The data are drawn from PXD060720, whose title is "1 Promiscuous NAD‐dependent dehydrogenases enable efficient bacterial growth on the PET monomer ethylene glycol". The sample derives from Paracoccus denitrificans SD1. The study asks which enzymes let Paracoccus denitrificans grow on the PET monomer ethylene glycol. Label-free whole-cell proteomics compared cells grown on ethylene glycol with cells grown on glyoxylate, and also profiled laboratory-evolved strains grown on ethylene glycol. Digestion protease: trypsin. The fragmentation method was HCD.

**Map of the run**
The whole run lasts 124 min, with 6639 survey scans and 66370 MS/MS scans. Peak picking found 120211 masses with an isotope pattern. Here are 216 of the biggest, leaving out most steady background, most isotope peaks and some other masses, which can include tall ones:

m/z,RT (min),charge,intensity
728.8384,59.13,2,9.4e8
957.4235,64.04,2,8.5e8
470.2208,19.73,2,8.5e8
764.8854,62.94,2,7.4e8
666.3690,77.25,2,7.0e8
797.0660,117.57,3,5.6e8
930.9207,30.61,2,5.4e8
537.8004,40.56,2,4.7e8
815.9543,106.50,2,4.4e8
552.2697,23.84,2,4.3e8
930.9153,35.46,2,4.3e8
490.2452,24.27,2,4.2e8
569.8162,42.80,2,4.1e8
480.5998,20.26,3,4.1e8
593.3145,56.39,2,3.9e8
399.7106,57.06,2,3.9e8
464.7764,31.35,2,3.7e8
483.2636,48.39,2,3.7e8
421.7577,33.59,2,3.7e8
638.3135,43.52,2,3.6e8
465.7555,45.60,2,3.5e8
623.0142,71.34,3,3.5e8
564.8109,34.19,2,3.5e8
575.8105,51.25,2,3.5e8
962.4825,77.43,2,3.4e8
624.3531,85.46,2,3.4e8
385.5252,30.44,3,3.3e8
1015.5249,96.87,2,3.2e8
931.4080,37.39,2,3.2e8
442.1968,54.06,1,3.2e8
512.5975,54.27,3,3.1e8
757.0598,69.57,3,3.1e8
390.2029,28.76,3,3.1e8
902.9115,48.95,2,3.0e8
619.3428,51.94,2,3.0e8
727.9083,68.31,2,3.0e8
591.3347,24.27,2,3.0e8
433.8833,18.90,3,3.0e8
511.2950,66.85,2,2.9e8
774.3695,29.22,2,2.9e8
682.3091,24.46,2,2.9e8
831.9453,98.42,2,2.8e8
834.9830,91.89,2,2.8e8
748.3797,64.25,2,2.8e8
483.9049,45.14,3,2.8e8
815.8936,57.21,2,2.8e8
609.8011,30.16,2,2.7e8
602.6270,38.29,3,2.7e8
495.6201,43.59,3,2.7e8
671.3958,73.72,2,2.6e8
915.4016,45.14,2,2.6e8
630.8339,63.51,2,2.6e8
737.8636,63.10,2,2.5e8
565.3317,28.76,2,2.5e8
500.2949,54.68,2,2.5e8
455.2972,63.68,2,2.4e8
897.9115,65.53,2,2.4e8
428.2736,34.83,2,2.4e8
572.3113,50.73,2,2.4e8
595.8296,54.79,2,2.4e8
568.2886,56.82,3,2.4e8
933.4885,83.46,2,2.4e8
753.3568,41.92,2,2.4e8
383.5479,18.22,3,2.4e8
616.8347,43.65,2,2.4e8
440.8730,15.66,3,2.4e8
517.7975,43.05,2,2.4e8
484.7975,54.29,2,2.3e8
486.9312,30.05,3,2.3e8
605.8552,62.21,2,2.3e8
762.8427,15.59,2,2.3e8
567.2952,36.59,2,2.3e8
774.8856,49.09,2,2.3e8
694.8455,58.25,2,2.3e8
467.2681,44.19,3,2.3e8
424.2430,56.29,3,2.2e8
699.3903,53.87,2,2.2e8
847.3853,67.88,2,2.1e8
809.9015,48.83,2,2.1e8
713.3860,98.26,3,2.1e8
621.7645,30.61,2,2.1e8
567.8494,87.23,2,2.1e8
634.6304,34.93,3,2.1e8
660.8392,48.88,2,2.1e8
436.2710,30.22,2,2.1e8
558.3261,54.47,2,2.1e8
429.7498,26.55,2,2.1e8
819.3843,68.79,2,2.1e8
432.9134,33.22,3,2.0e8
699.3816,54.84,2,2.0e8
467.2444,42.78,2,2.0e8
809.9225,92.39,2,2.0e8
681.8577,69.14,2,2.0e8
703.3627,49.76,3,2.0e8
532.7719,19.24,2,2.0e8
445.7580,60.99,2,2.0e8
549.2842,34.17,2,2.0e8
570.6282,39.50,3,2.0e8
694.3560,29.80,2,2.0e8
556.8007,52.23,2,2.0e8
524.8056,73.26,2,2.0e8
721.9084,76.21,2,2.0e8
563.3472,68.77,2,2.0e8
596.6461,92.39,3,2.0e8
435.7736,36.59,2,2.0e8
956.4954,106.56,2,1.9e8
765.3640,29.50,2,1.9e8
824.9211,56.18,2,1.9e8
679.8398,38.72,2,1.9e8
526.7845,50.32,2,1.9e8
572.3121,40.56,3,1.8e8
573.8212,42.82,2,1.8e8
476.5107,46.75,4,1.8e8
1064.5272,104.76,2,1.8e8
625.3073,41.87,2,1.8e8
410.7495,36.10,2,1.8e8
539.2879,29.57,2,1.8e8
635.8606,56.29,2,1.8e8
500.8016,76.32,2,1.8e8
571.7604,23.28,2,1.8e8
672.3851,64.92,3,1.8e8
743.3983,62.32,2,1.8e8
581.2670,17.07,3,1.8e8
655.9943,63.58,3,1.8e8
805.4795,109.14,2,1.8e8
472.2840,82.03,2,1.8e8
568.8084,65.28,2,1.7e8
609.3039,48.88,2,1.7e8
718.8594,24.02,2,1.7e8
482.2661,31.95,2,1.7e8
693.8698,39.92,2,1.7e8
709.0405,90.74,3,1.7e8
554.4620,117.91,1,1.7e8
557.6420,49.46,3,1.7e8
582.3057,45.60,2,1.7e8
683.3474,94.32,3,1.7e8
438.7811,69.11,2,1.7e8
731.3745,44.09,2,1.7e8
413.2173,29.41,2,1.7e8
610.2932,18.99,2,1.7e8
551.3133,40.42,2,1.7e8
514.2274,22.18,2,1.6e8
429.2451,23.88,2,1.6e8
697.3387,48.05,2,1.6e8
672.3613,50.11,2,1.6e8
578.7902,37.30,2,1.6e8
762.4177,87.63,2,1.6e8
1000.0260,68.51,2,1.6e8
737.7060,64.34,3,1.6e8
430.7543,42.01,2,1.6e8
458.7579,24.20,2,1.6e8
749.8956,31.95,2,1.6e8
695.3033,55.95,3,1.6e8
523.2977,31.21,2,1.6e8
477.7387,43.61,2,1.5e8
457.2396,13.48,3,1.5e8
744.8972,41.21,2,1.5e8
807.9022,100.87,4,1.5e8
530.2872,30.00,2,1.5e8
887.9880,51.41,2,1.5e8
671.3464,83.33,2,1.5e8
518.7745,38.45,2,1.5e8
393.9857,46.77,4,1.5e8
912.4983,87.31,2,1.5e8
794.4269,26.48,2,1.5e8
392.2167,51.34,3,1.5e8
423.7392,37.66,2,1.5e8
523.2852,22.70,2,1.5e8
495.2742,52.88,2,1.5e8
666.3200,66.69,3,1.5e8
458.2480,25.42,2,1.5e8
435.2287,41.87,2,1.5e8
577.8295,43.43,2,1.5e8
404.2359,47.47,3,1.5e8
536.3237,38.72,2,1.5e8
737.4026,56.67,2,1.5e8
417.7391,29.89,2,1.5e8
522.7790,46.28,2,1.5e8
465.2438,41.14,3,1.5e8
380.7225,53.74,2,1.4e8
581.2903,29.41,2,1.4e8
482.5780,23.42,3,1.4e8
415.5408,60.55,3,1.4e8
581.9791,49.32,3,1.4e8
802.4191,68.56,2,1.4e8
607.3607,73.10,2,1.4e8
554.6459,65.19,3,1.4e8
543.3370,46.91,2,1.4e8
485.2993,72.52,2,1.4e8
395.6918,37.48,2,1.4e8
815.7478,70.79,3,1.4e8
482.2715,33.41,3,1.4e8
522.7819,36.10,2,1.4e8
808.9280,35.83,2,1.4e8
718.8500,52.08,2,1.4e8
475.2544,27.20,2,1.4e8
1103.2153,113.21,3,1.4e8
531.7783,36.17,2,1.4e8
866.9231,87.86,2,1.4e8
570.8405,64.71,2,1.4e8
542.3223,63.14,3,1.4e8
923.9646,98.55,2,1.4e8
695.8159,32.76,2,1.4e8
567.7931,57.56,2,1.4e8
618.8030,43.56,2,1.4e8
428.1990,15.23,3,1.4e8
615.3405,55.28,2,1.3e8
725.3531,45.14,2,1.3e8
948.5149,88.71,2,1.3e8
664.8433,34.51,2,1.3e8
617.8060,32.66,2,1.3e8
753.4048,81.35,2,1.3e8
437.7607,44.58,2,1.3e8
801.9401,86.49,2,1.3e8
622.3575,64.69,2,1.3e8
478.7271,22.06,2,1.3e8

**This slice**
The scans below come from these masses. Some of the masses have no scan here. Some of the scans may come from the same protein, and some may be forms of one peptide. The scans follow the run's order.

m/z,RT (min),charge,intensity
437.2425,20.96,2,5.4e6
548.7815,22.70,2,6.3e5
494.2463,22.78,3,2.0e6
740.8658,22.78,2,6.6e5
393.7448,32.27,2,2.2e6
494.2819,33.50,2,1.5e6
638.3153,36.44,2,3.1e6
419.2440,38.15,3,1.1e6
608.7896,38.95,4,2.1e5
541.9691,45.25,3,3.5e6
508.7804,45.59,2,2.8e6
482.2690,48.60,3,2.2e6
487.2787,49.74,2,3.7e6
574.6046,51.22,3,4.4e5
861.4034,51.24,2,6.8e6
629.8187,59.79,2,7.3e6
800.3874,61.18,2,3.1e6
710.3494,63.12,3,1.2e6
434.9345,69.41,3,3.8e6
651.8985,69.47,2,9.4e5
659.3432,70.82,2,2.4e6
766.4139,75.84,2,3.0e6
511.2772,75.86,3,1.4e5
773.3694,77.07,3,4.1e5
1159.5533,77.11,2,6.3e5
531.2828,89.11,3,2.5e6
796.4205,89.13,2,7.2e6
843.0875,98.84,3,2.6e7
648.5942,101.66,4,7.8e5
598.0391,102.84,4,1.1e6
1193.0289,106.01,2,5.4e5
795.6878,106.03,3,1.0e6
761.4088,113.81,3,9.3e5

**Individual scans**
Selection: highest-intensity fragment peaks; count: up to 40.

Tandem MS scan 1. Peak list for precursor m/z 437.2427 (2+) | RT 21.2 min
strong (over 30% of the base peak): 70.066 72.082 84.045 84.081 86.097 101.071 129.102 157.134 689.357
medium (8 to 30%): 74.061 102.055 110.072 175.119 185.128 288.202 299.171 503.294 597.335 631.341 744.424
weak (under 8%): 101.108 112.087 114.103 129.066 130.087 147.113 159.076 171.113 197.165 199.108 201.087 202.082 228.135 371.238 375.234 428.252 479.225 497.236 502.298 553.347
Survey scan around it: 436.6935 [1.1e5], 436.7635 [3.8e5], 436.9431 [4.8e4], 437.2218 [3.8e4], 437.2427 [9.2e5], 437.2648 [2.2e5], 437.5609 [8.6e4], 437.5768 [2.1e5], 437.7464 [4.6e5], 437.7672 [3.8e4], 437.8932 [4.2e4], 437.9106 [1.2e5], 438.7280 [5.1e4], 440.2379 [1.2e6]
Assigned peaks:
175.119 y_1 +R
288.202 y_2 +L
503.294 y_4 +TN
689.357 y_6 +GE
185.128 b_2 +AL
157.134 a_2
74.061 T immonium
84.045 E-H2O immonium
86.097 L/I immonium
102.055 E immonium
112.087 R-NH3 immonium
Putative peptide: ALGETNLR
Confidence: 98%
Source protein: phosphoenolpyruvate--protein phosphotransferase (Pden_0863, A1B0D0)

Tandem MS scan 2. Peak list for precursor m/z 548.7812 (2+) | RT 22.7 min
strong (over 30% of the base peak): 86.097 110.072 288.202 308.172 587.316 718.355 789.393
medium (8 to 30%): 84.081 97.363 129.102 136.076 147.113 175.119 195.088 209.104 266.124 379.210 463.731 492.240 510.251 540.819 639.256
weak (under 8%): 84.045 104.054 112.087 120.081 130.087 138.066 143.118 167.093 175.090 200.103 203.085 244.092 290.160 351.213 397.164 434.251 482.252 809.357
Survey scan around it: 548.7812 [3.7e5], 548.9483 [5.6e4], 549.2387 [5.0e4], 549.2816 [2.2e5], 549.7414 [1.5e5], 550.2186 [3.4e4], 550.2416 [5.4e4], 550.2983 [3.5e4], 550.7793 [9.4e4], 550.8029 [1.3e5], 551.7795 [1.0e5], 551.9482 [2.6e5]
Assigned peaks:
175.119 y_1 +R
288.202 y_2 +I
587.316 y_5 +PSD
718.355 y_6 +M
789.393 y_7 +A
463.731 y_8++ +H
492.240 y_9++ +G
308.172 b_3 +LGH
379.210 b_4 +A
510.251 b_5 +M
809.357 b_8 +PSD
290.160 b_3-H2O
143.118 a_2
351.213 a_4
482.252 a_5
167.093 int(GH-CO)
175.090 int(AM-CO)
195.088 int(GH)
203.085 int(AM)
209.104 int(HA)
266.124 int(GHA)
397.164 int(GHAM)
86.097 L/I immonium
104.054 M immonium
110.072 H immonium
112.087 R-NH3 immonium
Putative peptide: LGHAMPSDIR
Confidence: 99%
Source protein: phosphoenolpyruvate--protein phosphotransferase (Pden_0863, A1B0D0)

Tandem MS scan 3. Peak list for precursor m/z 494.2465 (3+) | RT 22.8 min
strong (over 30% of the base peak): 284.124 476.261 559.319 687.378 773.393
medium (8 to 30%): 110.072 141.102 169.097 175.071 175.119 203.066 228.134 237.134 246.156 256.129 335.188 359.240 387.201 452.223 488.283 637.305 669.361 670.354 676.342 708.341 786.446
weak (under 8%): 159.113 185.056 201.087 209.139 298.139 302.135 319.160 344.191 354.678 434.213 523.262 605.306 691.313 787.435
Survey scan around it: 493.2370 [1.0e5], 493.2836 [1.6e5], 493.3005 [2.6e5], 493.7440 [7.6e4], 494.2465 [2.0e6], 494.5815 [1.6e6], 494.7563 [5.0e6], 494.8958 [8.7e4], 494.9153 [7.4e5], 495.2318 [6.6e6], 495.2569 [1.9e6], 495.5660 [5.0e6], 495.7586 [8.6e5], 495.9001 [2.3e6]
Assigned peaks:
175.119 y_1 +R
476.261 y_4 +PGF
605.306 y_5 +E
676.342 y_6 +A
773.393 y_7 +P
387.201 y_7++
237.134 b_2 +HV
452.223 b_4 +NT
523.262 b_5 +A
637.305 b_6 +N
319.160 b_6++
708.341 b_7 +A
354.678 b_7++
434.213 b_4-H2O
691.313 b_7-NH3
209.139 a_2
284.124 int(EPG)
298.139 int(PAE)
110.072 H immonium
Putative peptide: HVNTANAPAEPGFR
Confidence: 99%
Source protein: phosphoenolpyruvate--protein phosphotransferase (Pden_0863, A1B0D0)
Probably co-isolated: DSVQAEIAR/2 at m/z 494.76, with b_2 203.066, y_2 246.156, b_3 302.135, y_3 359.240, y_4 488.283, y_5 559.319, y_6 687.378, y_7 786.446

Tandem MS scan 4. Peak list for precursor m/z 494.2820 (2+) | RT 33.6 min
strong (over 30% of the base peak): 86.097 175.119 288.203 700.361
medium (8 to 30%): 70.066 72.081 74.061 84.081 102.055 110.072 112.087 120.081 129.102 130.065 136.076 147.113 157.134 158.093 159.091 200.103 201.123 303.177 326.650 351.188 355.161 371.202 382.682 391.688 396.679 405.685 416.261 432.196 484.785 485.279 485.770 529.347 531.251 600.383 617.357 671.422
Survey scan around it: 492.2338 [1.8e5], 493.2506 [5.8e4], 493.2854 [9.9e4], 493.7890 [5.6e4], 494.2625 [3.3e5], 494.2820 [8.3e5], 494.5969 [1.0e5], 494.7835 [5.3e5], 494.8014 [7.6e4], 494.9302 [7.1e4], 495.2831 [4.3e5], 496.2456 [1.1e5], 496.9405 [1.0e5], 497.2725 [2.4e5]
Assigned peaks:
175.119 y_1 +R
288.203 y_2 +L
617.357 y_5 +LSE
371.202 b_3 +RVD
700.361 b_6 +LSE
158.093 y_1-NH3
485.279 p-H2O++
485.770 p-NH3++
201.123 int(LS)
72.081 V immonium
86.097 L/I immonium
102.055 E immonium
112.087 R-NH3 immonium
Putative peptide: RVDLSELR
Confidence: 90%
Source protein: phosphoenolpyruvate--protein phosphotransferase (Pden_0863, A1B0D0)

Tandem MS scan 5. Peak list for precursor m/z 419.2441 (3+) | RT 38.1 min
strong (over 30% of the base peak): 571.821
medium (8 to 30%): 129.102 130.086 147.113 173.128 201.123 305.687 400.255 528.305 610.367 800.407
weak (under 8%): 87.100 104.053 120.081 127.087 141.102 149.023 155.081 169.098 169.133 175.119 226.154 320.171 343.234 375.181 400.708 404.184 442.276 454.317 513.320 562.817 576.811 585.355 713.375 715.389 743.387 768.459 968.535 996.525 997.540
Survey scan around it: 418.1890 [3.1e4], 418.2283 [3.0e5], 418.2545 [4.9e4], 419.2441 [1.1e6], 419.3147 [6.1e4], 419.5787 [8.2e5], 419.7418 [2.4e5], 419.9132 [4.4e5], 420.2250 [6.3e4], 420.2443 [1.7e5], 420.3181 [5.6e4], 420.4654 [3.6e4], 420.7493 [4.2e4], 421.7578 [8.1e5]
Assigned peaks:
147.113 y_1 +K
343.234 y_3 +PV
400.255 y_4 +G
768.459 y_8
528.305 y_10++ +MR
571.821 y_11++ +S
201.123 b_2 +LS
743.387 b_7
129.102 y_1-H2O
130.086 y_1-NH3
562.817 y_11-H2O++
320.171 b_6-NH3++
173.128 a_2
715.389 a_7
127.087 int(GP-CO)
141.102 int(PA-CO)
155.081 int(GP)
169.098 int(PA)
375.181 int(SMR)
104.053 M immonium
Putative peptide: LSMRPASIGPVK
Confidence: 99%
Source protein: phosphoenolpyruvate--protein phosphotransferase (Pden_0863, A1B0D0)

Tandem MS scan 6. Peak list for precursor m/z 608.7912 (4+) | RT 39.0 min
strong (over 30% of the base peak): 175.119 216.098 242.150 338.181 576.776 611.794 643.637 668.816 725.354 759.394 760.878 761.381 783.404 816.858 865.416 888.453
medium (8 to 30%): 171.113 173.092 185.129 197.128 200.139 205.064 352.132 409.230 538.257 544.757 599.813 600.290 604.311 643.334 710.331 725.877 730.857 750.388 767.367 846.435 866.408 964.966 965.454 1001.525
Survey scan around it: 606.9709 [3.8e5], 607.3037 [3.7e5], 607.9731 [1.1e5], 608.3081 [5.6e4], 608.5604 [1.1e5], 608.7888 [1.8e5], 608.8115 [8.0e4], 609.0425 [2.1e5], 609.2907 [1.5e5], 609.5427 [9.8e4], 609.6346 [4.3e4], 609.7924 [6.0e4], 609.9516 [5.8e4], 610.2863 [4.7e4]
Assigned peaks: -
Putative peptide: none found

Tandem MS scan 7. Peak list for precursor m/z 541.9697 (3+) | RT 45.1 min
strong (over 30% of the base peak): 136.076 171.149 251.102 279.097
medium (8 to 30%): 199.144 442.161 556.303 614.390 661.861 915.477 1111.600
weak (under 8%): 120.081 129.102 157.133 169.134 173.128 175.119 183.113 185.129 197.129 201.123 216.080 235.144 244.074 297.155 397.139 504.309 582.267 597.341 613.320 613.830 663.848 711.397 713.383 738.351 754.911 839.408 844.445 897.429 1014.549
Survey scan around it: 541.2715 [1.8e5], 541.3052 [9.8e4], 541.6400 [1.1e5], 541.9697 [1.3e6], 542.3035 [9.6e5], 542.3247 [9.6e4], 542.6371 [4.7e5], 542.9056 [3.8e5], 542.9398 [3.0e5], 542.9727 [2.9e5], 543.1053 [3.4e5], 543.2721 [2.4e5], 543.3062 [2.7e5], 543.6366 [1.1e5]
Assigned peaks:
614.390 y_5
844.445 y_7 +DD
915.477 y_8 +A
1014.549 y_9 +V
1111.600 y_10 +P
556.303 y_10++
613.320 y_11++ +N
663.848 y_12++ +T
713.383 y_13++ +V
199.144 b_2 +VV
129.102 y_1-H2O
711.397 y_6-H2O
171.149 a_2
Putative peptide: VVVTNPVADDPLKEK
Confidence: 99%
Source protein: phosphoenolpyruvate--protein phosphotransferase (Pden_0863, A1B0D0)

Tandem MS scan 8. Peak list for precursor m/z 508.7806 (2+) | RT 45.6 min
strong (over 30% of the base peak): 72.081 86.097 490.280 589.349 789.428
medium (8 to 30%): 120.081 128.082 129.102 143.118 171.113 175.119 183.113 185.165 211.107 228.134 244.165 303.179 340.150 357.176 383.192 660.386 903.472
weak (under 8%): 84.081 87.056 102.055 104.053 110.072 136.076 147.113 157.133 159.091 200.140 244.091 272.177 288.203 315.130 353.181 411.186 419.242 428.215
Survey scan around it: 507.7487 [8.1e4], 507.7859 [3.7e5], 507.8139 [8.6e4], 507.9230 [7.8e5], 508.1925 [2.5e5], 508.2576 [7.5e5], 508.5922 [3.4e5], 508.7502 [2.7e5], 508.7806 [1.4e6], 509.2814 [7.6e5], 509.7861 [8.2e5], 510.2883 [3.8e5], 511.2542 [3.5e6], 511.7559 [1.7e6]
Assigned peaks:
175.119 y_1 +R
288.203 y_2 +L
419.242 y_3 +M
490.280 y_4 +A
589.349 y_5 +V
660.386 y_6 +A
789.428 y_7 +E
903.472 y_8 +N
228.134 b_2 +LN
357.176 b_3 +E
428.215 b_4 +A
211.107 b_2-NH3
340.150 b_3-NH3
411.186 b_4-NH3
200.140 a_2
143.118 int(AV-CO)
171.113 int(AV)
244.091 int(NE)
315.130 int(NEA)
72.081 V immonium
86.097 L/I immonium
87.056 N immonium
102.055 E immonium
104.053 M immonium
Putative peptide: LNEAVAMLR
Confidence: 99%
Source protein: phosphoenolpyruvate--protein phosphotransferase (Pden_0863, A1B0D0)

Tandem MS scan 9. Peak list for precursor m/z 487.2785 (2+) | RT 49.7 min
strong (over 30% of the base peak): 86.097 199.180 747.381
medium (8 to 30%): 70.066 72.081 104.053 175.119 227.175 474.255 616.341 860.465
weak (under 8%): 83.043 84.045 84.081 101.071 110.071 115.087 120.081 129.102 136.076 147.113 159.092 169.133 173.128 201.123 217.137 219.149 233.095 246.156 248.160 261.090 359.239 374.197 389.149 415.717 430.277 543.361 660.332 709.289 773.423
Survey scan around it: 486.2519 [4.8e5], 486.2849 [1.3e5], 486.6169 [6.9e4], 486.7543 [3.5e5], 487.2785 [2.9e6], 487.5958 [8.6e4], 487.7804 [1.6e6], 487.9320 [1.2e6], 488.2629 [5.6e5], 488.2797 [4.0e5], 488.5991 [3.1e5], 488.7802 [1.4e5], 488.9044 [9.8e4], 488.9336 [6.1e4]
Assigned peaks:
175.119 y_1 +R
246.156 y_2 +A
359.239 y_3 +L
616.341 y_5 +EQ
747.381 y_6 +M
374.197 y_6++
860.465 y_7 +L
227.175 b_2 +LL
199.180 a_2
233.095 int(ME-CO)
261.090 int(ME)
389.149 int(MEQ)
84.045 E-H2O immonium
86.097 L/I immonium
101.071 Q immonium
104.053 M immonium
Putative peptide: LLMEQLAR
Confidence: 99%
Source protein: phosphoenolpyruvate--protein phosphotransferase (Pden_0863, A1B0D0)

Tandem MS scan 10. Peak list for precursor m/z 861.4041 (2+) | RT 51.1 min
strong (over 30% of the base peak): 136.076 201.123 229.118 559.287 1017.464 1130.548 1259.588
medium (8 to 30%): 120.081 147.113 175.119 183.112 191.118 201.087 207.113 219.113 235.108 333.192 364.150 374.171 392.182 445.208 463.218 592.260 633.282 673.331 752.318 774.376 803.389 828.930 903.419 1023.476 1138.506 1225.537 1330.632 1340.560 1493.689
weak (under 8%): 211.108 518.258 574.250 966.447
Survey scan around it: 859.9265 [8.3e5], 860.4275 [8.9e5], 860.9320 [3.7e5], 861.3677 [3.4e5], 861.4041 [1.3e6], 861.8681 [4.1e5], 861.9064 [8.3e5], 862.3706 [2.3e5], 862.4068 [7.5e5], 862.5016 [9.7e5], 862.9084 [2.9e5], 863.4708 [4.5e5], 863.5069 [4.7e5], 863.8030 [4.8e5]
Assigned peaks:
147.113 y_1 +K
333.192 y_2 +W
559.287 y_4 +PE
673.331 y_5 +N
774.376 y_6 +T
903.419 y_7 +E
1017.464 y_8 +N
1130.548 y_9 +L
1259.588 y_10 +E
1330.632 y_11 +A
1493.689 y_12 +Y
229.118 b_2 +EV
392.182 b_3 +Y
463.218 b_4 +A
592.260 b_5 +E
211.108 b_2-H2O
374.171 b_3-H2O
445.208 b_4-H2O
574.250 b_5-H2O
201.123 a_2
201.087 int(AE)
207.113 int(YA-CO)
235.108 int(YA)
364.150 int(YAE)
136.076 Y immonium
Putative peptide: EVYAELNETNPEWK
Confidence: 99%
Source protein: TRAP dicarboxylate transporter-DctP subunit (Pden_0193, A1AYG5)

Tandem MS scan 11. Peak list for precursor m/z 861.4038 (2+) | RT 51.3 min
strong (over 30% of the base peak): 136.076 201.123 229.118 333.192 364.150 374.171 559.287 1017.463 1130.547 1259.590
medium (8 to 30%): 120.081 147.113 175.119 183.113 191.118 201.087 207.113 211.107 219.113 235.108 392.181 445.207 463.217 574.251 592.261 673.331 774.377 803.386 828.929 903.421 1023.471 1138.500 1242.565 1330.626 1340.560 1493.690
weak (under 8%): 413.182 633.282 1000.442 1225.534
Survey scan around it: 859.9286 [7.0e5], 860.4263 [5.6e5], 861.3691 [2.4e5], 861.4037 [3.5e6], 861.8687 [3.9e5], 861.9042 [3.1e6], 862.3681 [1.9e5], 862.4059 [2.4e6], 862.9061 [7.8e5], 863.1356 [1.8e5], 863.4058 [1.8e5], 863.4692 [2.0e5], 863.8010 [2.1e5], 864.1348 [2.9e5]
Same precursor as scan 10 and at about the same time. Recurring here: that scan's y_5, y_6, y_7, y_8, y_9, y_10, y_11 and y_12.
Assigned peaks:
147.113 y_1 +K
333.192 y_2 +W
559.287 y_4 +PE
673.331 y_5 +N
774.377 y_6 +T
903.421 y_7 +E
1017.463 y_8 +N
1130.547 y_9 +L
1259.590 y_10 +E
1330.626 y_11 +A
1493.690 y_12 +Y
229.118 b_2 +EV
392.181 b_3 +Y
463.217 b_4 +A
592.261 b_5 +E
1000.442 y_8-NH3
211.107 b_2-H2O
374.171 b_3-H2O
445.207 b_4-H2O
574.251 b_5-H2O
1242.565 b_11-H2O
201.123 a_2
201.087 int(AE)
207.113 int(YA-CO)
235.108 int(YA)
364.150 int(YAE)
413.182 int(PEW)
136.076 Y immonium
Putative peptide: EVYAELNETNPEWK
Confidence: 99%
Source protein: TRAP dicarboxylate transporter-DctP subunit (Pden_0193, A1AYG5)

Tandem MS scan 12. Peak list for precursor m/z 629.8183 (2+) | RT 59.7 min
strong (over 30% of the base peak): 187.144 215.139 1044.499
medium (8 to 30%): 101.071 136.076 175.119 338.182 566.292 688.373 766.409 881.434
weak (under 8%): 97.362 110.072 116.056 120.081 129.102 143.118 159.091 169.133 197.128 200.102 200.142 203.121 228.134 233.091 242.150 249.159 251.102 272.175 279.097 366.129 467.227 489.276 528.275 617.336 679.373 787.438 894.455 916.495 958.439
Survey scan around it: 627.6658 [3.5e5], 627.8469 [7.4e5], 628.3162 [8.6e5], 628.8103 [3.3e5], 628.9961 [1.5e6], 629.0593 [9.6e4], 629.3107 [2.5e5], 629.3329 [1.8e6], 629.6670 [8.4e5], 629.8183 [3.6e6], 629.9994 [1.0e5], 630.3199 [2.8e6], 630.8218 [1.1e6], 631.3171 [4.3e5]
Assigned peaks:
175.119 y_1 +R
338.182 y_2 +Y
467.227 y_3 +E
566.292 y_4 +V
679.373 y_5 +I
766.409 y_6 +S
881.434 y_7 +D
1044.499 y_8 +Y
215.139 b_2 +TL
197.128 b_2-H2O
187.144 a_2
251.102 int(YD-CO)
279.097 int(YD)
366.129 int(YDS)
136.076 Y immonium
Putative peptide: TLYDSIVEYR
Confidence: 99%
Source protein: TRAP dicarboxylate transporter-DctP subunit (Pden_0193, A1AYG5)

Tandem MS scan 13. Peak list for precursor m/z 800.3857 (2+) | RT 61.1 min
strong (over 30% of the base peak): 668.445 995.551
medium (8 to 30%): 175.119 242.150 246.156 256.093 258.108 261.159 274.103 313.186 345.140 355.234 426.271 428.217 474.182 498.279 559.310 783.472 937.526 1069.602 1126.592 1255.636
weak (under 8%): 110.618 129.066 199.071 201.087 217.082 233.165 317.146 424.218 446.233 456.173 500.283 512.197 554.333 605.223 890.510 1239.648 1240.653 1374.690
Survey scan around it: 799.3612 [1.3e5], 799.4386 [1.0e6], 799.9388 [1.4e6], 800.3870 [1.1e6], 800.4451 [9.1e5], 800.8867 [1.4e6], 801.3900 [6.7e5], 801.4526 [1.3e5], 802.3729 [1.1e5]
Assigned peaks:
175.119 y_1 +R
246.156 y_2 +A
668.445 y_6
783.472 y_7 +D
995.551 y_9 +PD
498.279 y_9++
1126.592 y_10 +M
1255.636 y_11 +E
217.082 b_2 +DT
274.103 b_3 +G
345.140 b_4 +A
474.182 b_5 +E
605.223 b_6 +M
199.071 b_2-H2O
256.093 b_3-H2O
456.173 b_5-H2O
317.146 a_4
129.066 int(GA)
201.087 int(AE)
258.108 int(GAE)
Putative peptide: DTGAEMPDDPILVAR
Confidence: 99%
Source protein: phosphoenolpyruvate--protein phosphotransferase (Pden_0863, A1B0D0)

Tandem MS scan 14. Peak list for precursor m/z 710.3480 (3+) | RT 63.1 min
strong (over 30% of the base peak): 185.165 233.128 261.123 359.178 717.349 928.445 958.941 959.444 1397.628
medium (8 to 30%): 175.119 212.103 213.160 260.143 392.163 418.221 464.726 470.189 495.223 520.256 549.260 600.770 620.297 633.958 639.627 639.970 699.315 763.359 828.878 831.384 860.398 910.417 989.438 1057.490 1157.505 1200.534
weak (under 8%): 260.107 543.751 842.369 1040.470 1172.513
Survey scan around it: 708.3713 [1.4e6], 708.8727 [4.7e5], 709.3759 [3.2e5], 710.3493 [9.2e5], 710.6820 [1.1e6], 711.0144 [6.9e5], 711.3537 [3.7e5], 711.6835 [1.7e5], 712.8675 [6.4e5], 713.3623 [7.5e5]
Assigned peaks:
175.119 y_1 +R
418.221 y_3 +GW
549.260 y_4 +M
620.297 y_5 +A
717.349 y_6 +P
359.178 y_6++
831.384 y_7 +N
928.445 y_8 +P
464.726 y_8++
1057.490 y_9 +E
1172.513 y_10 +D
1397.628 y_12 +PQ
699.315 y_12++
763.359 y_13++ +K
828.878 y_14++ +M
910.417 y_15++ +Y
958.941 y_16++ +P
639.627 y_16+++
213.160 b_2 +VL
1040.470 y_9-NH3
185.165 a_2
212.103 int(PN)
233.128 int(PY-CO)
260.107 int(AMG)
260.143 int(MK)
261.123 int(PY)
392.163 int(PYM)
470.189 int(PQDE)
520.256 int(PYMK)
959.444 y_16++ 13C
Putative peptide: VLPYMKPQDEPNPAMGWR
Confidence: 99%
Source protein: phosphoenolpyruvate--protein phosphotransferase (Pden_0863, A1B0D0)

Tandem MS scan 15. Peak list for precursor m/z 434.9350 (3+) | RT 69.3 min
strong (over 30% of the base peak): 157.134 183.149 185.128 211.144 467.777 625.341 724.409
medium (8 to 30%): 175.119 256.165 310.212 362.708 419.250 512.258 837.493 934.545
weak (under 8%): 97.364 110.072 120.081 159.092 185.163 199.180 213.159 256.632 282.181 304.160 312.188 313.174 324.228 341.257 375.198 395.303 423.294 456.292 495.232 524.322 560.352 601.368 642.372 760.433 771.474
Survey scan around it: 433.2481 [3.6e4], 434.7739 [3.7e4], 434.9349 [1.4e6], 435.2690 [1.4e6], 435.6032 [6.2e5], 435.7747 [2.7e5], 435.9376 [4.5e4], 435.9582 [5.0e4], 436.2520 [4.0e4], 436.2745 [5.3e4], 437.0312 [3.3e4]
Assigned peaks:
175.119 y_1 +R
304.160 y_2 +E
375.198 y_3 +A
512.258 y_4 +H
256.632 y_4++
625.341 y_5 +I
313.174 y_5++
724.409 y_6 +V
362.708 y_6++
837.493 y_7 +L
419.250 y_7++
934.545 y_8 +P
467.777 y_8++
524.322 y_9++ +I
185.128 b_2 +AL
256.165 b_3 +A
495.232 y_4-NH3
157.134 a_2
183.149 int(IP-CO)
185.163 int(LV-CO)
211.144 int(IP)
213.159 int(LV)
282.181 int(AIP)
310.212 int(PLV)
324.228 int(IPL)
423.294 int(IPLV)
560.352 int(PLVIH)
110.072 H immonium
Putative peptide: ALAIPLVIHAER
Confidence: 99%
Source protein: phosphoenolpyruvate--protein phosphotransferase (Pden_0863, A1B0D0)

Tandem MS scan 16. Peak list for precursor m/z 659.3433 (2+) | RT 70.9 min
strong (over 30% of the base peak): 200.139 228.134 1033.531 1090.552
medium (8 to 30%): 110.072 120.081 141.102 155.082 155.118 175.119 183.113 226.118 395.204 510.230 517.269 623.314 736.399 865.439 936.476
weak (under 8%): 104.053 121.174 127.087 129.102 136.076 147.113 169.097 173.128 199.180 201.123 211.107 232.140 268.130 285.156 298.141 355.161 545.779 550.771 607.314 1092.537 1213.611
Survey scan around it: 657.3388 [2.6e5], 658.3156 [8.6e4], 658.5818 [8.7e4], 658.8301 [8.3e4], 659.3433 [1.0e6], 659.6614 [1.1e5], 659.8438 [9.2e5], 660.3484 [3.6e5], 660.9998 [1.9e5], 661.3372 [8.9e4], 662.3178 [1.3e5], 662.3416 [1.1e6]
Assigned peaks:
175.119 y_1 +R
232.140 y_2 +G
395.204 y_3 +Y
510.230 y_4 +D
623.314 y_5 +L
736.399 y_6 +L
865.439 y_7 +E
936.476 y_8 +A
1033.531 y_9 +P
517.269 y_9++
1090.552 y_10 +G
545.779 y_10++
228.134 b_2 +NI
285.156 b_3 +G
211.107 b_2-NH3
268.130 b_3-NH3
200.139 a_2
127.087 int(GP-CO)
141.102 int(PA-CO)
155.082 int(GP)
169.097 int(PA)
226.118 int(GPA)
298.141 int(PAE)
355.161 int(GPAE)
136.076 Y immonium
Putative peptide: NIGPAELLDYGR
Confidence: 99%
Source protein: phosphoenolpyruvate--protein phosphotransferase (Pden_0863, A1B0D0)

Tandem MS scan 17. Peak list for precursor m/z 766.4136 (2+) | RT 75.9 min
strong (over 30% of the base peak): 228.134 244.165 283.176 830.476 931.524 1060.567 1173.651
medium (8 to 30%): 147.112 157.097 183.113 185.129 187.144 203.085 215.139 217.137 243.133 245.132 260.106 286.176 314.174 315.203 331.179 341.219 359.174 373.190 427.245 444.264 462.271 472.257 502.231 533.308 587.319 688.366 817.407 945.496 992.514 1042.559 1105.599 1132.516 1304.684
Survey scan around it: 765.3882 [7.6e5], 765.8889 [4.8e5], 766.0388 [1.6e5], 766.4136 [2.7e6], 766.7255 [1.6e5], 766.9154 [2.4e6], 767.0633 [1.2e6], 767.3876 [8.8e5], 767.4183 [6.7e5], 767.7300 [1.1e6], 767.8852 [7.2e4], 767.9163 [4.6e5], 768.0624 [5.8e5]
Assigned peaks:
147.112 y_1 +K
244.165 y_2 +P
315.203 y_3 +A
462.271 y_4 +F
533.308 y_5 +A
830.476 y_8 +PSL
931.524 y_9 +T
1060.567 y_10 +E
1173.651 y_11 +L
1304.684 y_12 +M
688.366 y_13++ +A
157.097 b_2 +VG
228.134 b_3 +A
359.174 b_4 +M
472.257 b_5 +L
444.264 y_4-H2O
1042.559 y_10-H2O
331.179 a_4
185.129 int(LA)
203.085 int(AM)
215.139 int(LE-CO)
217.137 int(ML-CO)
243.133 int(LE)
245.132 int(ML)
260.106 int(GAM)
373.190 int(GAML)
587.319 int(PSLAFA)
Putative peptide: VGAMLETPSLAFAPK
Confidence: 99%
Source protein: phosphoenolpyruvate--protein phosphotransferase (Pden_0863, A1B0D0)

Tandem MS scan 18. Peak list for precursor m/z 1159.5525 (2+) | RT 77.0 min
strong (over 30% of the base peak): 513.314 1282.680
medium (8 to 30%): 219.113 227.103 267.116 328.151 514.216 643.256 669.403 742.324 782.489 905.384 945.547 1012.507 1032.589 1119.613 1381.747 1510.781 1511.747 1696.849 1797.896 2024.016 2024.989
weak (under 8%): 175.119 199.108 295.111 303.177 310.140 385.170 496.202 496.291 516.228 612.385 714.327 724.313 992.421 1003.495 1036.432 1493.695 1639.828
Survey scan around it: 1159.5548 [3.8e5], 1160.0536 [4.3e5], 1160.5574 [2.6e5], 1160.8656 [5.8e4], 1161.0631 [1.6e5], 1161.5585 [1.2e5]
Assigned peaks:
175.119 y_1 +R
303.177 y_2 +Q
513.314 y_4 +PI
612.385 y_5 +V
669.403 y_6 +G
782.489 y_7 +L
945.547 y_8 +Y
1032.589 y_9 +S
1119.613 y_10 +S
1282.680 y_11 +Y
1381.747 y_12 +V
1510.781 y_13 +E
1639.828 y_14 +E
1696.849 y_15 +G
1797.896 y_16 +T
2024.016 y_18 +PE
1012.507 y_18++
295.111 b_2 +YM
1036.432 b_9
496.291 y_4-NH3
1003.495 y_18-H2O++
267.116 a_2
199.108 int(PE-CO)
227.103 int(PE)
310.140 int(PET-H2O)
328.151 int(PET)
385.170 int(PETG)
514.216 int(PETGE)
643.256 int(PETGEE)
Putative peptide: YMPETGEEVYSSYLGVPIQR
Confidence: 99%
Source protein: phosphoenolpyruvate--protein phosphotransferase (Pden_0863, A1B0D0)

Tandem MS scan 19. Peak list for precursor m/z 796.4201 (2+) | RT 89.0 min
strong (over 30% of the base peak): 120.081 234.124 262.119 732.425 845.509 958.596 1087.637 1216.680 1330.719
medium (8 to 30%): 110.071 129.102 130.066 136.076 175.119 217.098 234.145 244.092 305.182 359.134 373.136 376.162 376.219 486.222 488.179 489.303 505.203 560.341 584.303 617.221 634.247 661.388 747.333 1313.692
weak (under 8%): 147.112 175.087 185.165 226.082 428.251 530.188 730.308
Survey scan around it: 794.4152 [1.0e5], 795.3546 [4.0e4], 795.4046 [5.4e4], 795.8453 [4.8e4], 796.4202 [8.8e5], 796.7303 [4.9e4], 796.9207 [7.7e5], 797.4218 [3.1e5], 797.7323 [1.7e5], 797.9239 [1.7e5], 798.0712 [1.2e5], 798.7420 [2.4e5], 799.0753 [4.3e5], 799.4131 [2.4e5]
Assigned peaks:
147.112 y_1 +K
234.145 y_2 +S
305.182 y_3 +A
376.219 y_4 +A
489.303 y_5 +L
560.341 y_6 +A
661.388 y_7 +T
732.425 y_8 +A
845.509 y_9 +I
958.596 y_10 +I
1087.637 y_11 +E
1216.680 y_12 +E
1330.719 y_13 +N
262.119 b_2 +NF
376.162 b_3 +N
505.203 b_4 +E
634.247 b_5 +E
747.333 b_6 +I
129.102 y_1-H2O
1313.692 y_13-NH3
359.134 b_3-NH3
488.179 b_4-NH3
617.221 b_5-NH3
730.308 b_6-NH3
234.124 a_2
226.082 int(NE-H2O)
244.092 int(NE)
373.136 int(NEE)
486.222 int(NEEI)
120.081 F immonium
Putative peptide: NFNEEIIATALAASK
Confidence: 99%
Source protein: TRAP dicarboxylate transporter-DctP subunit (Pden_0193, A1AYG5)

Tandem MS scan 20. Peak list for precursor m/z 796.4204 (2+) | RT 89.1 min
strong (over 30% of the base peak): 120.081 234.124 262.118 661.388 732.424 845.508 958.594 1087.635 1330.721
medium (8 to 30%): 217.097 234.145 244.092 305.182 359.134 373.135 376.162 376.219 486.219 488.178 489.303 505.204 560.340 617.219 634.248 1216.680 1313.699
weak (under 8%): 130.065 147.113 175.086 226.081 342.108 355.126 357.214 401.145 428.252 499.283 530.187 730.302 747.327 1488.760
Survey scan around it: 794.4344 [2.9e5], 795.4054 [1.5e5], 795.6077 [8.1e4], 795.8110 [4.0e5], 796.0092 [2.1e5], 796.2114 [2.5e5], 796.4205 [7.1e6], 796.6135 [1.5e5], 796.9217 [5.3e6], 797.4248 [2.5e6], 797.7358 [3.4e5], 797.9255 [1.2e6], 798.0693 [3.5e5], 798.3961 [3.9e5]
Same precursor as scan 19 and at about the same time. Recurring here: that scan's y_6, y_7, y_8, y_9, y_10, y_11, y_12 and y_13.
Assigned peaks:
147.113 y_1 +K
234.145 y_2 +S
305.182 y_3 +A
376.219 y_4 +A
489.303 y_5 +L
560.340 y_6 +A
661.388 y_7 +T
732.424 y_8 +A
845.508 y_9 +I
958.594 y_10 +I
1087.635 y_11 +E
1216.680 y_12 +E
1330.721 y_13 +N
262.118 b_2 +NF
376.162 b_3 +N
505.204 b_4 +E
634.248 b_5 +E
747.327 b_6 +I
1313.699 y_13-NH3
359.134 b_3-NH3
488.178 b_4-NH3
617.219 b_5-NH3
730.302 b_6-NH3
234.124 a_2
226.081 int(NE-H2O)
244.092 int(NE)
355.126 int(NEE-H2O)
357.214 int(IATA)
373.135 int(NEE)
486.219 int(NEEI)
120.081 F immonium
Putative peptide: NFNEEIIATALAASK
Confidence: 99%
Source protein: TRAP dicarboxylate transporter-DctP subunit (Pden_0193, A1AYG5)

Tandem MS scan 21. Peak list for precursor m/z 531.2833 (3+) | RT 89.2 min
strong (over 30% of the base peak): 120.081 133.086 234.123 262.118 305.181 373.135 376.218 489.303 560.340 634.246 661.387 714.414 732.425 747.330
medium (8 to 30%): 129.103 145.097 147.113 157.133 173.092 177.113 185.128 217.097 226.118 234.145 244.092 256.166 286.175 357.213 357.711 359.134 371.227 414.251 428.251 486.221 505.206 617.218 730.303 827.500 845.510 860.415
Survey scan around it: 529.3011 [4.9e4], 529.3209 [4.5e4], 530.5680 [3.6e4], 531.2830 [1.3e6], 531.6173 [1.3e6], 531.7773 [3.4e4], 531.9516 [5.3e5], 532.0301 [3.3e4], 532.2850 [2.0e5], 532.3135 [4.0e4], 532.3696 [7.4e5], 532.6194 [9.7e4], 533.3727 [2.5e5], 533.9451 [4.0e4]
Same neutral mass as scan 20, in a different charge state and at about the same time. Recurring here: that scan's y_2, y_3, y_4, y_5, y_6, y_7, y_8 and y_9.
Assigned peaks:
147.113 y_1 +K
234.145 y_2 +S
305.181 y_3 +A
376.218 y_4 +A
489.303 y_5 +L
560.340 y_6 +A
661.387 y_7 +T
732.425 y_8 +A
845.510 y_9 +I
262.118 b_2 +NF
505.206 b_4 +NE
634.246 b_5 +E
747.330 b_6 +I
860.415 b_7 +I
129.103 y_1-H2O
714.414 y_8-H2O
357.711 y_8-H2O++
827.500 y_9-H2O
414.251 y_9-H2O++
359.134 b_3-NH3
617.218 b_5-NH3
730.303 b_6-NH3
234.123 a_2
145.097 int(AT-CO)
157.133 int(IA-CO)
173.092 int(AT)
185.128 int(IA)
244.092 int(NE)
256.166 int(ALA)
286.175 int(IAT)
357.213 int(IATA)
373.135 int(NEE)
486.221 int(NEEI)
120.081 F immonium
Putative peptide: NFNEEIIATALAASK
Confidence: 99%
Source protein: TRAP dicarboxylate transporter-DctP subunit (Pden_0193, A1AYG5)

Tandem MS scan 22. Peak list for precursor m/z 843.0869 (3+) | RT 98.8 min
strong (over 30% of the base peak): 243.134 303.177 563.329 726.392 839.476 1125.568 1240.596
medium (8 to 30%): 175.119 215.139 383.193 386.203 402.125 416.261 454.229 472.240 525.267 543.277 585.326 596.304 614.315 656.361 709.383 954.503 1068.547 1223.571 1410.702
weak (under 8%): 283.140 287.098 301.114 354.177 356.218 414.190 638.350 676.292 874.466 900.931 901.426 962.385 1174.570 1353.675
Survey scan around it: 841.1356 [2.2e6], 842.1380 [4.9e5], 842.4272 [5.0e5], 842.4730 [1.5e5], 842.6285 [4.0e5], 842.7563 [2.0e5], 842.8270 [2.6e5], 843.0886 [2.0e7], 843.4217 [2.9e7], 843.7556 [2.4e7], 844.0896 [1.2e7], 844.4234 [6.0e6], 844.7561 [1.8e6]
Assigned peaks: -
Putative peptide: not identified

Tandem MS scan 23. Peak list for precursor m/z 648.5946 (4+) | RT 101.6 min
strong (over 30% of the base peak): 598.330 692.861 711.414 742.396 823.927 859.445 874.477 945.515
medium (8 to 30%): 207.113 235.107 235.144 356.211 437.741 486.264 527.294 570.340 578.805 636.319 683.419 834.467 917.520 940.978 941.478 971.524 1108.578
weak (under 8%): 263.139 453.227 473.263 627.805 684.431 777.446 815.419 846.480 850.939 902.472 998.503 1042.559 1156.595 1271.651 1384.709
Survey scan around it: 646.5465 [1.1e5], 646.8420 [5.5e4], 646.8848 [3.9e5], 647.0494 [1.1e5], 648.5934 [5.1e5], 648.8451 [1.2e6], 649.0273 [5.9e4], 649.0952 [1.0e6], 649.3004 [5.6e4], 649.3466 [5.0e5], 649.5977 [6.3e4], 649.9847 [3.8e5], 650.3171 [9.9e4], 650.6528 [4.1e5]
Assigned peaks:
453.227 y_3 +MFR
777.446 y_6 +KPV
834.467 y_7 +G
971.524 y_8 +H
486.264 y_8++
1042.559 y_9 +A
1156.595 y_10 +N
578.805 y_10++
636.319 y_11++ +D
1384.709 y_12 +L
692.861 y_12++
742.396 y_13++ +V
823.927 y_14++ +Y
859.445 y_15++ +A
940.978 y_16++ +Y
527.294 b_5
598.330 b_6 +A
711.414 b_7 +L
356.211 b_7++
874.477 b_8 +Y
437.741 b_8++
945.515 b_9 +A
473.263 b_9++
1108.578 b_10 +Y
627.805 y_11-NH3++
815.419 y_14-NH3++
850.939 y_15-NH3++
683.419 a_7
846.480 a_8
917.520 a_9
207.113 int(YA-CO)
235.107 int(YA)
235.144 int(YV-CO)
263.139 int(YV)
941.478 y_16++ 13C
Putative peptide: RGELAALYAYVLDNAHGKPVMFR
Confidence: 99%
Source protein: phosphoenolpyruvate--protein phosphotransferase (Pden_0863, A1B0D0)

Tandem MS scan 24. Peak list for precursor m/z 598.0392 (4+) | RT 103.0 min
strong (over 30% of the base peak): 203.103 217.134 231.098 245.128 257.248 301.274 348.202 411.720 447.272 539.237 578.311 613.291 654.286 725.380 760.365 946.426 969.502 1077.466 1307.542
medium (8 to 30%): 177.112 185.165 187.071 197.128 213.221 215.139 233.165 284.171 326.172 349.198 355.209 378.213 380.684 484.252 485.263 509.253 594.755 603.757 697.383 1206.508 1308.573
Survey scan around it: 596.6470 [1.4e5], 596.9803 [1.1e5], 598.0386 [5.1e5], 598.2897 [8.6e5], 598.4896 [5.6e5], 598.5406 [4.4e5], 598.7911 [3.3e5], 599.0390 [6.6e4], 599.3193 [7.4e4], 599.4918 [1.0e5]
Assigned peaks:
284.171 y_2 +HK
355.209 y_3 +A
484.252 y_4 +E
613.291 y_5 +E
760.365 y_6 +F
380.684 y_6++
946.426 y_8 +GE
1077.466 y_9 +M
539.237 y_9++
1206.508 y_10 +E
603.757 y_10++
654.286 y_11++ +T
348.202 b_3 +PLH
447.272 b_4 +V
578.311 b_5 +M
725.380 b_6 +F
411.720 b_7++ +P
969.502 b_8 +F
594.755 y_10-H2O++
697.383 a_6
187.071 int(GE)
197.128 int(IT-H2O)
203.103 int(TE-CO)
215.139 int(IT)
217.134 int(FP-CO)
231.098 int(TE)
245.128 int(FP)
Putative peptide: PLHVMFPFITEMGEFEEAHK
Confidence: 99%
Source protein: phosphoenolpyruvate--protein phosphotransferase (Pden_0863, A1B0D0)

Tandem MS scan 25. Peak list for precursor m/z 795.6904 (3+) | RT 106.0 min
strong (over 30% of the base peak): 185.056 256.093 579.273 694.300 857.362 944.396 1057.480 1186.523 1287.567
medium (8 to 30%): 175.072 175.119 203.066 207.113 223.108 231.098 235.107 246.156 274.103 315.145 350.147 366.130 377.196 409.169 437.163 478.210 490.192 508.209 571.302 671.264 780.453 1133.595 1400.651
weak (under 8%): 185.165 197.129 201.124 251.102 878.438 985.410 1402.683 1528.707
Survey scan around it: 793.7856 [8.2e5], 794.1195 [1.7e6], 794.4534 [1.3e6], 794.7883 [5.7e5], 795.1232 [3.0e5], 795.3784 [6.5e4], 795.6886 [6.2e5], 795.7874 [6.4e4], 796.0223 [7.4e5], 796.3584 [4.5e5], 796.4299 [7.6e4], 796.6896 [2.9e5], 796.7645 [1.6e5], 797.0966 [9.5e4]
Assigned peaks:
175.119 y_1 +R
246.156 y_2 +A
377.196 y_3 +M
579.273 y_5 +AM
694.300 y_6 +D
944.396 y_8 +SY
1057.480 y_9 +L
1186.523 y_10 +E
1287.567 y_11 +T
1400.651 y_12 +L
203.066 b_2 +DS
274.103 b_3 +A
437.163 b_4 +Y
508.209 b_5 +A
671.264 b_6 +Y
985.410 b_8 +WQ
1528.707 b_13
185.056 b_2-H2O
256.093 b_3-H2O
490.192 b_5-H2O
175.072 a_2
409.169 a_4
201.124 int(LS)
207.113 int(AY-CO)
223.108 int(SY-CO)
231.098 int(TE)
235.107 int(AY)
251.102 int(SY)
315.145 int(WQ)
350.147 int(YW)
366.130 int(SYD)
478.210 int(YWQ)
Putative peptide: DSAYAYWQLTELSYDAMMAR
Confidence: 99%
Source protein: TRAP dicarboxylate transporter-DctP subunit (Pden_0193, A1AYG5)

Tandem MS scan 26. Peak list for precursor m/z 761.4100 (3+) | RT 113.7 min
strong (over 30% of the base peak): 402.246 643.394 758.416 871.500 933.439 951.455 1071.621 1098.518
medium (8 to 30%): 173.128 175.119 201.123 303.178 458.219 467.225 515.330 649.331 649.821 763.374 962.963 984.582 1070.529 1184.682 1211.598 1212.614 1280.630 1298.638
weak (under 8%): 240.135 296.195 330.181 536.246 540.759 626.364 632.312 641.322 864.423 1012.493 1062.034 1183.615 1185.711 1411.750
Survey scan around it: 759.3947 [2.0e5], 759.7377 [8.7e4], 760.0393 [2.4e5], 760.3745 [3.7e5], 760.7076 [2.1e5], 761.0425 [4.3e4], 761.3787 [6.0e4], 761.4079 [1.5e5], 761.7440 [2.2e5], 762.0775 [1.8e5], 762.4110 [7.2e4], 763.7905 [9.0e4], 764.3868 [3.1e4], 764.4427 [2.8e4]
Assigned peaks:
175.119 y_1 +R
303.178 y_2 +Q
402.246 y_3 +V
515.330 y_4 +I
643.394 y_5 +Q
758.416 y_6 +D
871.500 y_7 +L
984.582 y_8 +L
1071.621 y_9 +S
536.246 b_4
649.331 b_5 +L
763.374 b_6 +N
864.423 b_7 +T
951.455 b_8 +S
1098.518 b_9 +F
1211.598 b_10 +I
1298.638 b_11 +S
649.821 b_11++
626.364 y_5-NH3
933.439 b_8-H2O
467.225 b_8-H2O++
540.759 b_9-H2O++
1280.630 b_11-H2O
1070.529 a_9
1183.615 a_10
173.128 int(IS-CO)
201.123 int(IS)
Putative peptide: RYDTLNTSFISLLDQIVQR
Confidence: 99%
Source protein: phosphoenolpyruvate--protein phosphotransferase (Pden_0863, A1B0D0)

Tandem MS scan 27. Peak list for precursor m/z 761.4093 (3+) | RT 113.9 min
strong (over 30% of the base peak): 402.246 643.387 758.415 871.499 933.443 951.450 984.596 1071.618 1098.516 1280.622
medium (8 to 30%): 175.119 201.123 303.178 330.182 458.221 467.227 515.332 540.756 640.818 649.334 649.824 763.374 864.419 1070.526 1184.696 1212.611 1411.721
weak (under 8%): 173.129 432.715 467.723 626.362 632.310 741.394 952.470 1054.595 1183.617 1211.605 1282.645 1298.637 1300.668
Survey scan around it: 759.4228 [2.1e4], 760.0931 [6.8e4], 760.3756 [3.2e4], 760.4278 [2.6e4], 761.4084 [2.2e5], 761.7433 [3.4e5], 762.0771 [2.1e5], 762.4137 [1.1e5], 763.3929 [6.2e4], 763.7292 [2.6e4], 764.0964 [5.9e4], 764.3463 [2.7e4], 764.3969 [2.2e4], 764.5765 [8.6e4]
Same precursor as scan 26 and at about the same time. Shared peaks include scan 26's y_2, y_3, y_4, y_5, y_6, y_7, y_8 and y_9.
Assigned peaks:
175.119 y_1 +R
303.178 y_2 +Q
402.246 y_3 +V
515.332 y_4 +I
643.387 y_5 +Q
758.415 y_6 +D
871.499 y_7 +L
984.596 y_8 +L
1071.618 y_9 +S
1184.696 y_10 +I
649.334 b_5
763.374 b_6 +N
864.419 b_7 +T
432.715 b_7++
951.450 b_8 +S
1098.516 b_9 +F
1211.605 b_10 +I
1298.637 b_11 +S
649.824 b_11++
1411.721 b_12 +L
626.362 y_5-NH3
741.394 y_6-NH3
1054.595 y_9-NH3
632.310 b_5-NH3
933.443 b_8-H2O
467.227 b_8-H2O++
467.723 b_8-NH3++
540.756 b_9-H2O++
1280.622 b_11-H2O
640.818 b_11-H2O++
1070.526 a_9
1183.617 a_10
173.129 int(IS-CO)
201.123 int(IS)
1212.611 b_10 13C
Putative peptide: RYDTLNTSFISLLDQIVQR
Confidence: 99%
Source protein: phosphoenolpyruvate--protein phosphotransferase (Pden_0863, A1B0D0)

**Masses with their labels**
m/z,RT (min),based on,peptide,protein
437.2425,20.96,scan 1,ALGETNLR,phosphoenolpyruvate--protein phosphotransferase (A1B0D0)
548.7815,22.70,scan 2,LGHAMPSDIR,phosphoenolpyruvate--protein phosphotransferase (A1B0D0)
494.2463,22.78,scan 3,HVNTANAPAEPGFR,phosphoenolpyruvate--protein phosphotransferase (A1B0D0)
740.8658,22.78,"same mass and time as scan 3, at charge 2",HVNTANAPAEPGFR,phosphoenolpyruvate--protein phosphotransferase (A1B0D0)
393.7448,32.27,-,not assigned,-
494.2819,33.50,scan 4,RVDLSELR,phosphoenolpyruvate--protein phosphotransferase (A1B0D0)
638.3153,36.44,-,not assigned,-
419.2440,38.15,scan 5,LSMRPASIGPVK,phosphoenolpyruvate--protein phosphotransferase (A1B0D0)
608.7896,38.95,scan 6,not assigned,-
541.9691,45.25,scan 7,VVVTNPVADDPLKEK,phosphoenolpyruvate--protein phosphotransferase (A1B0D0)
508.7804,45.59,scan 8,LNEAVAMLR,phosphoenolpyruvate--protein phosphotransferase (A1B0D0)
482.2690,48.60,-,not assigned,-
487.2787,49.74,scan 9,LLMEQLAR,phosphoenolpyruvate--protein phosphotransferase (A1B0D0)
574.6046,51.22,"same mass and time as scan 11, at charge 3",EVYAELNETNPEWK,TRAP dicarboxylate transporter-DctP subunit (A1AYG5)
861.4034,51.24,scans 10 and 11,EVYAELNETNPEWK,TRAP dicarboxylate transporter-DctP subunit (A1AYG5)
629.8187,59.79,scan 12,TLYDSIVEYR,TRAP dicarboxylate transporter-DctP subunit (A1AYG5)
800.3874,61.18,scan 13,DTGAEMPDDPILVAR,phosphoenolpyruvate--protein phosphotransferase (A1B0D0)
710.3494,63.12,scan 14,VLPYMKPQDEPNPAMGWR,phosphoenolpyruvate--protein phosphotransferase (A1B0D0)
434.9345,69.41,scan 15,ALAIPLVIHAER,phosphoenolpyruvate--protein phosphotransferase (A1B0D0)
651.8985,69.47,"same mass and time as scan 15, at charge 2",ALAIPLVIHAER,phosphoenolpyruvate--protein phosphotransferase (A1B0D0)
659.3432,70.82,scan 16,NIGPAELLDYGR,phosphoenolpyruvate--protein phosphotransferase (A1B0D0)
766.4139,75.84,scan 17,VGAMLETPSLAFAPK,phosphoenolpyruvate--protein phosphotransferase (A1B0D0)
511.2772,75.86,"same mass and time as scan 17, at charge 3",VGAMLETPSLAFAPK,phosphoenolpyruvate--protein phosphotransferase (A1B0D0)
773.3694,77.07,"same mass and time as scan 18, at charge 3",YMPETGEEVYSSYLGVPIQR,phosphoenolpyruvate--protein phosphotransferase (A1B0D0)
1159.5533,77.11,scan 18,YMPETGEEVYSSYLGVPIQR,phosphoenolpyruvate--protein phosphotransferase (A1B0D0)
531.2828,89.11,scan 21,NFNEEIIATALAASK,TRAP dicarboxylate transporter-DctP subunit (A1AYG5)
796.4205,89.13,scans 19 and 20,NFNEEIIATALAASK,TRAP dicarboxylate transporter-DctP subunit (A1AYG5)
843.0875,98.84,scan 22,not assigned,-
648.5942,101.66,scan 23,RGELAALYAYVLDNAHGKPVMFR,phosphoenolpyruvate--protein phosphotransferase (A1B0D0)
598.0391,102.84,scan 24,PLHVMFPFITEMGEFEEAHK,phosphoenolpyruvate--protein phosphotransferase (A1B0D0)
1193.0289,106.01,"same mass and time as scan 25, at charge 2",DSAYAYWQLTELSYDAMMAR,TRAP dicarboxylate transporter-DctP subunit (A1AYG5)
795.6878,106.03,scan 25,DSAYAYWQLTELSYDAMMAR,TRAP dicarboxylate transporter-DctP subunit (A1AYG5)
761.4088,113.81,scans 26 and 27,RYDTLNTSFISLLDQIVQR,phosphoenolpyruvate--protein phosphotransferase (A1B0D0)

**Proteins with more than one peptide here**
- Scans 1, 2, 3, 4, 5, 7, 8, 9, 13, 14, 15, 16, 17, 18, 23, 24, 26 and 27: 17 peptides of phosphoenolpyruvate--protein phosphotransferase (Pden_0863, A1B0D0). These scans cover residues 91-124, 205-219, 222-230, 324-350, 372-383, 486-508, 517-534, 561-588, 592-616, 649-667, 699-710, 715-722 and 730-737 of its 747 residues.
- Scans 10, 11, 12, 19, 20, 21 and 25: 4 peptides of TRAP dicarboxylate transporter-DctP subunit (Pden_0193, A1AYG5). These scans cover residues 299-357 of its 362 residues.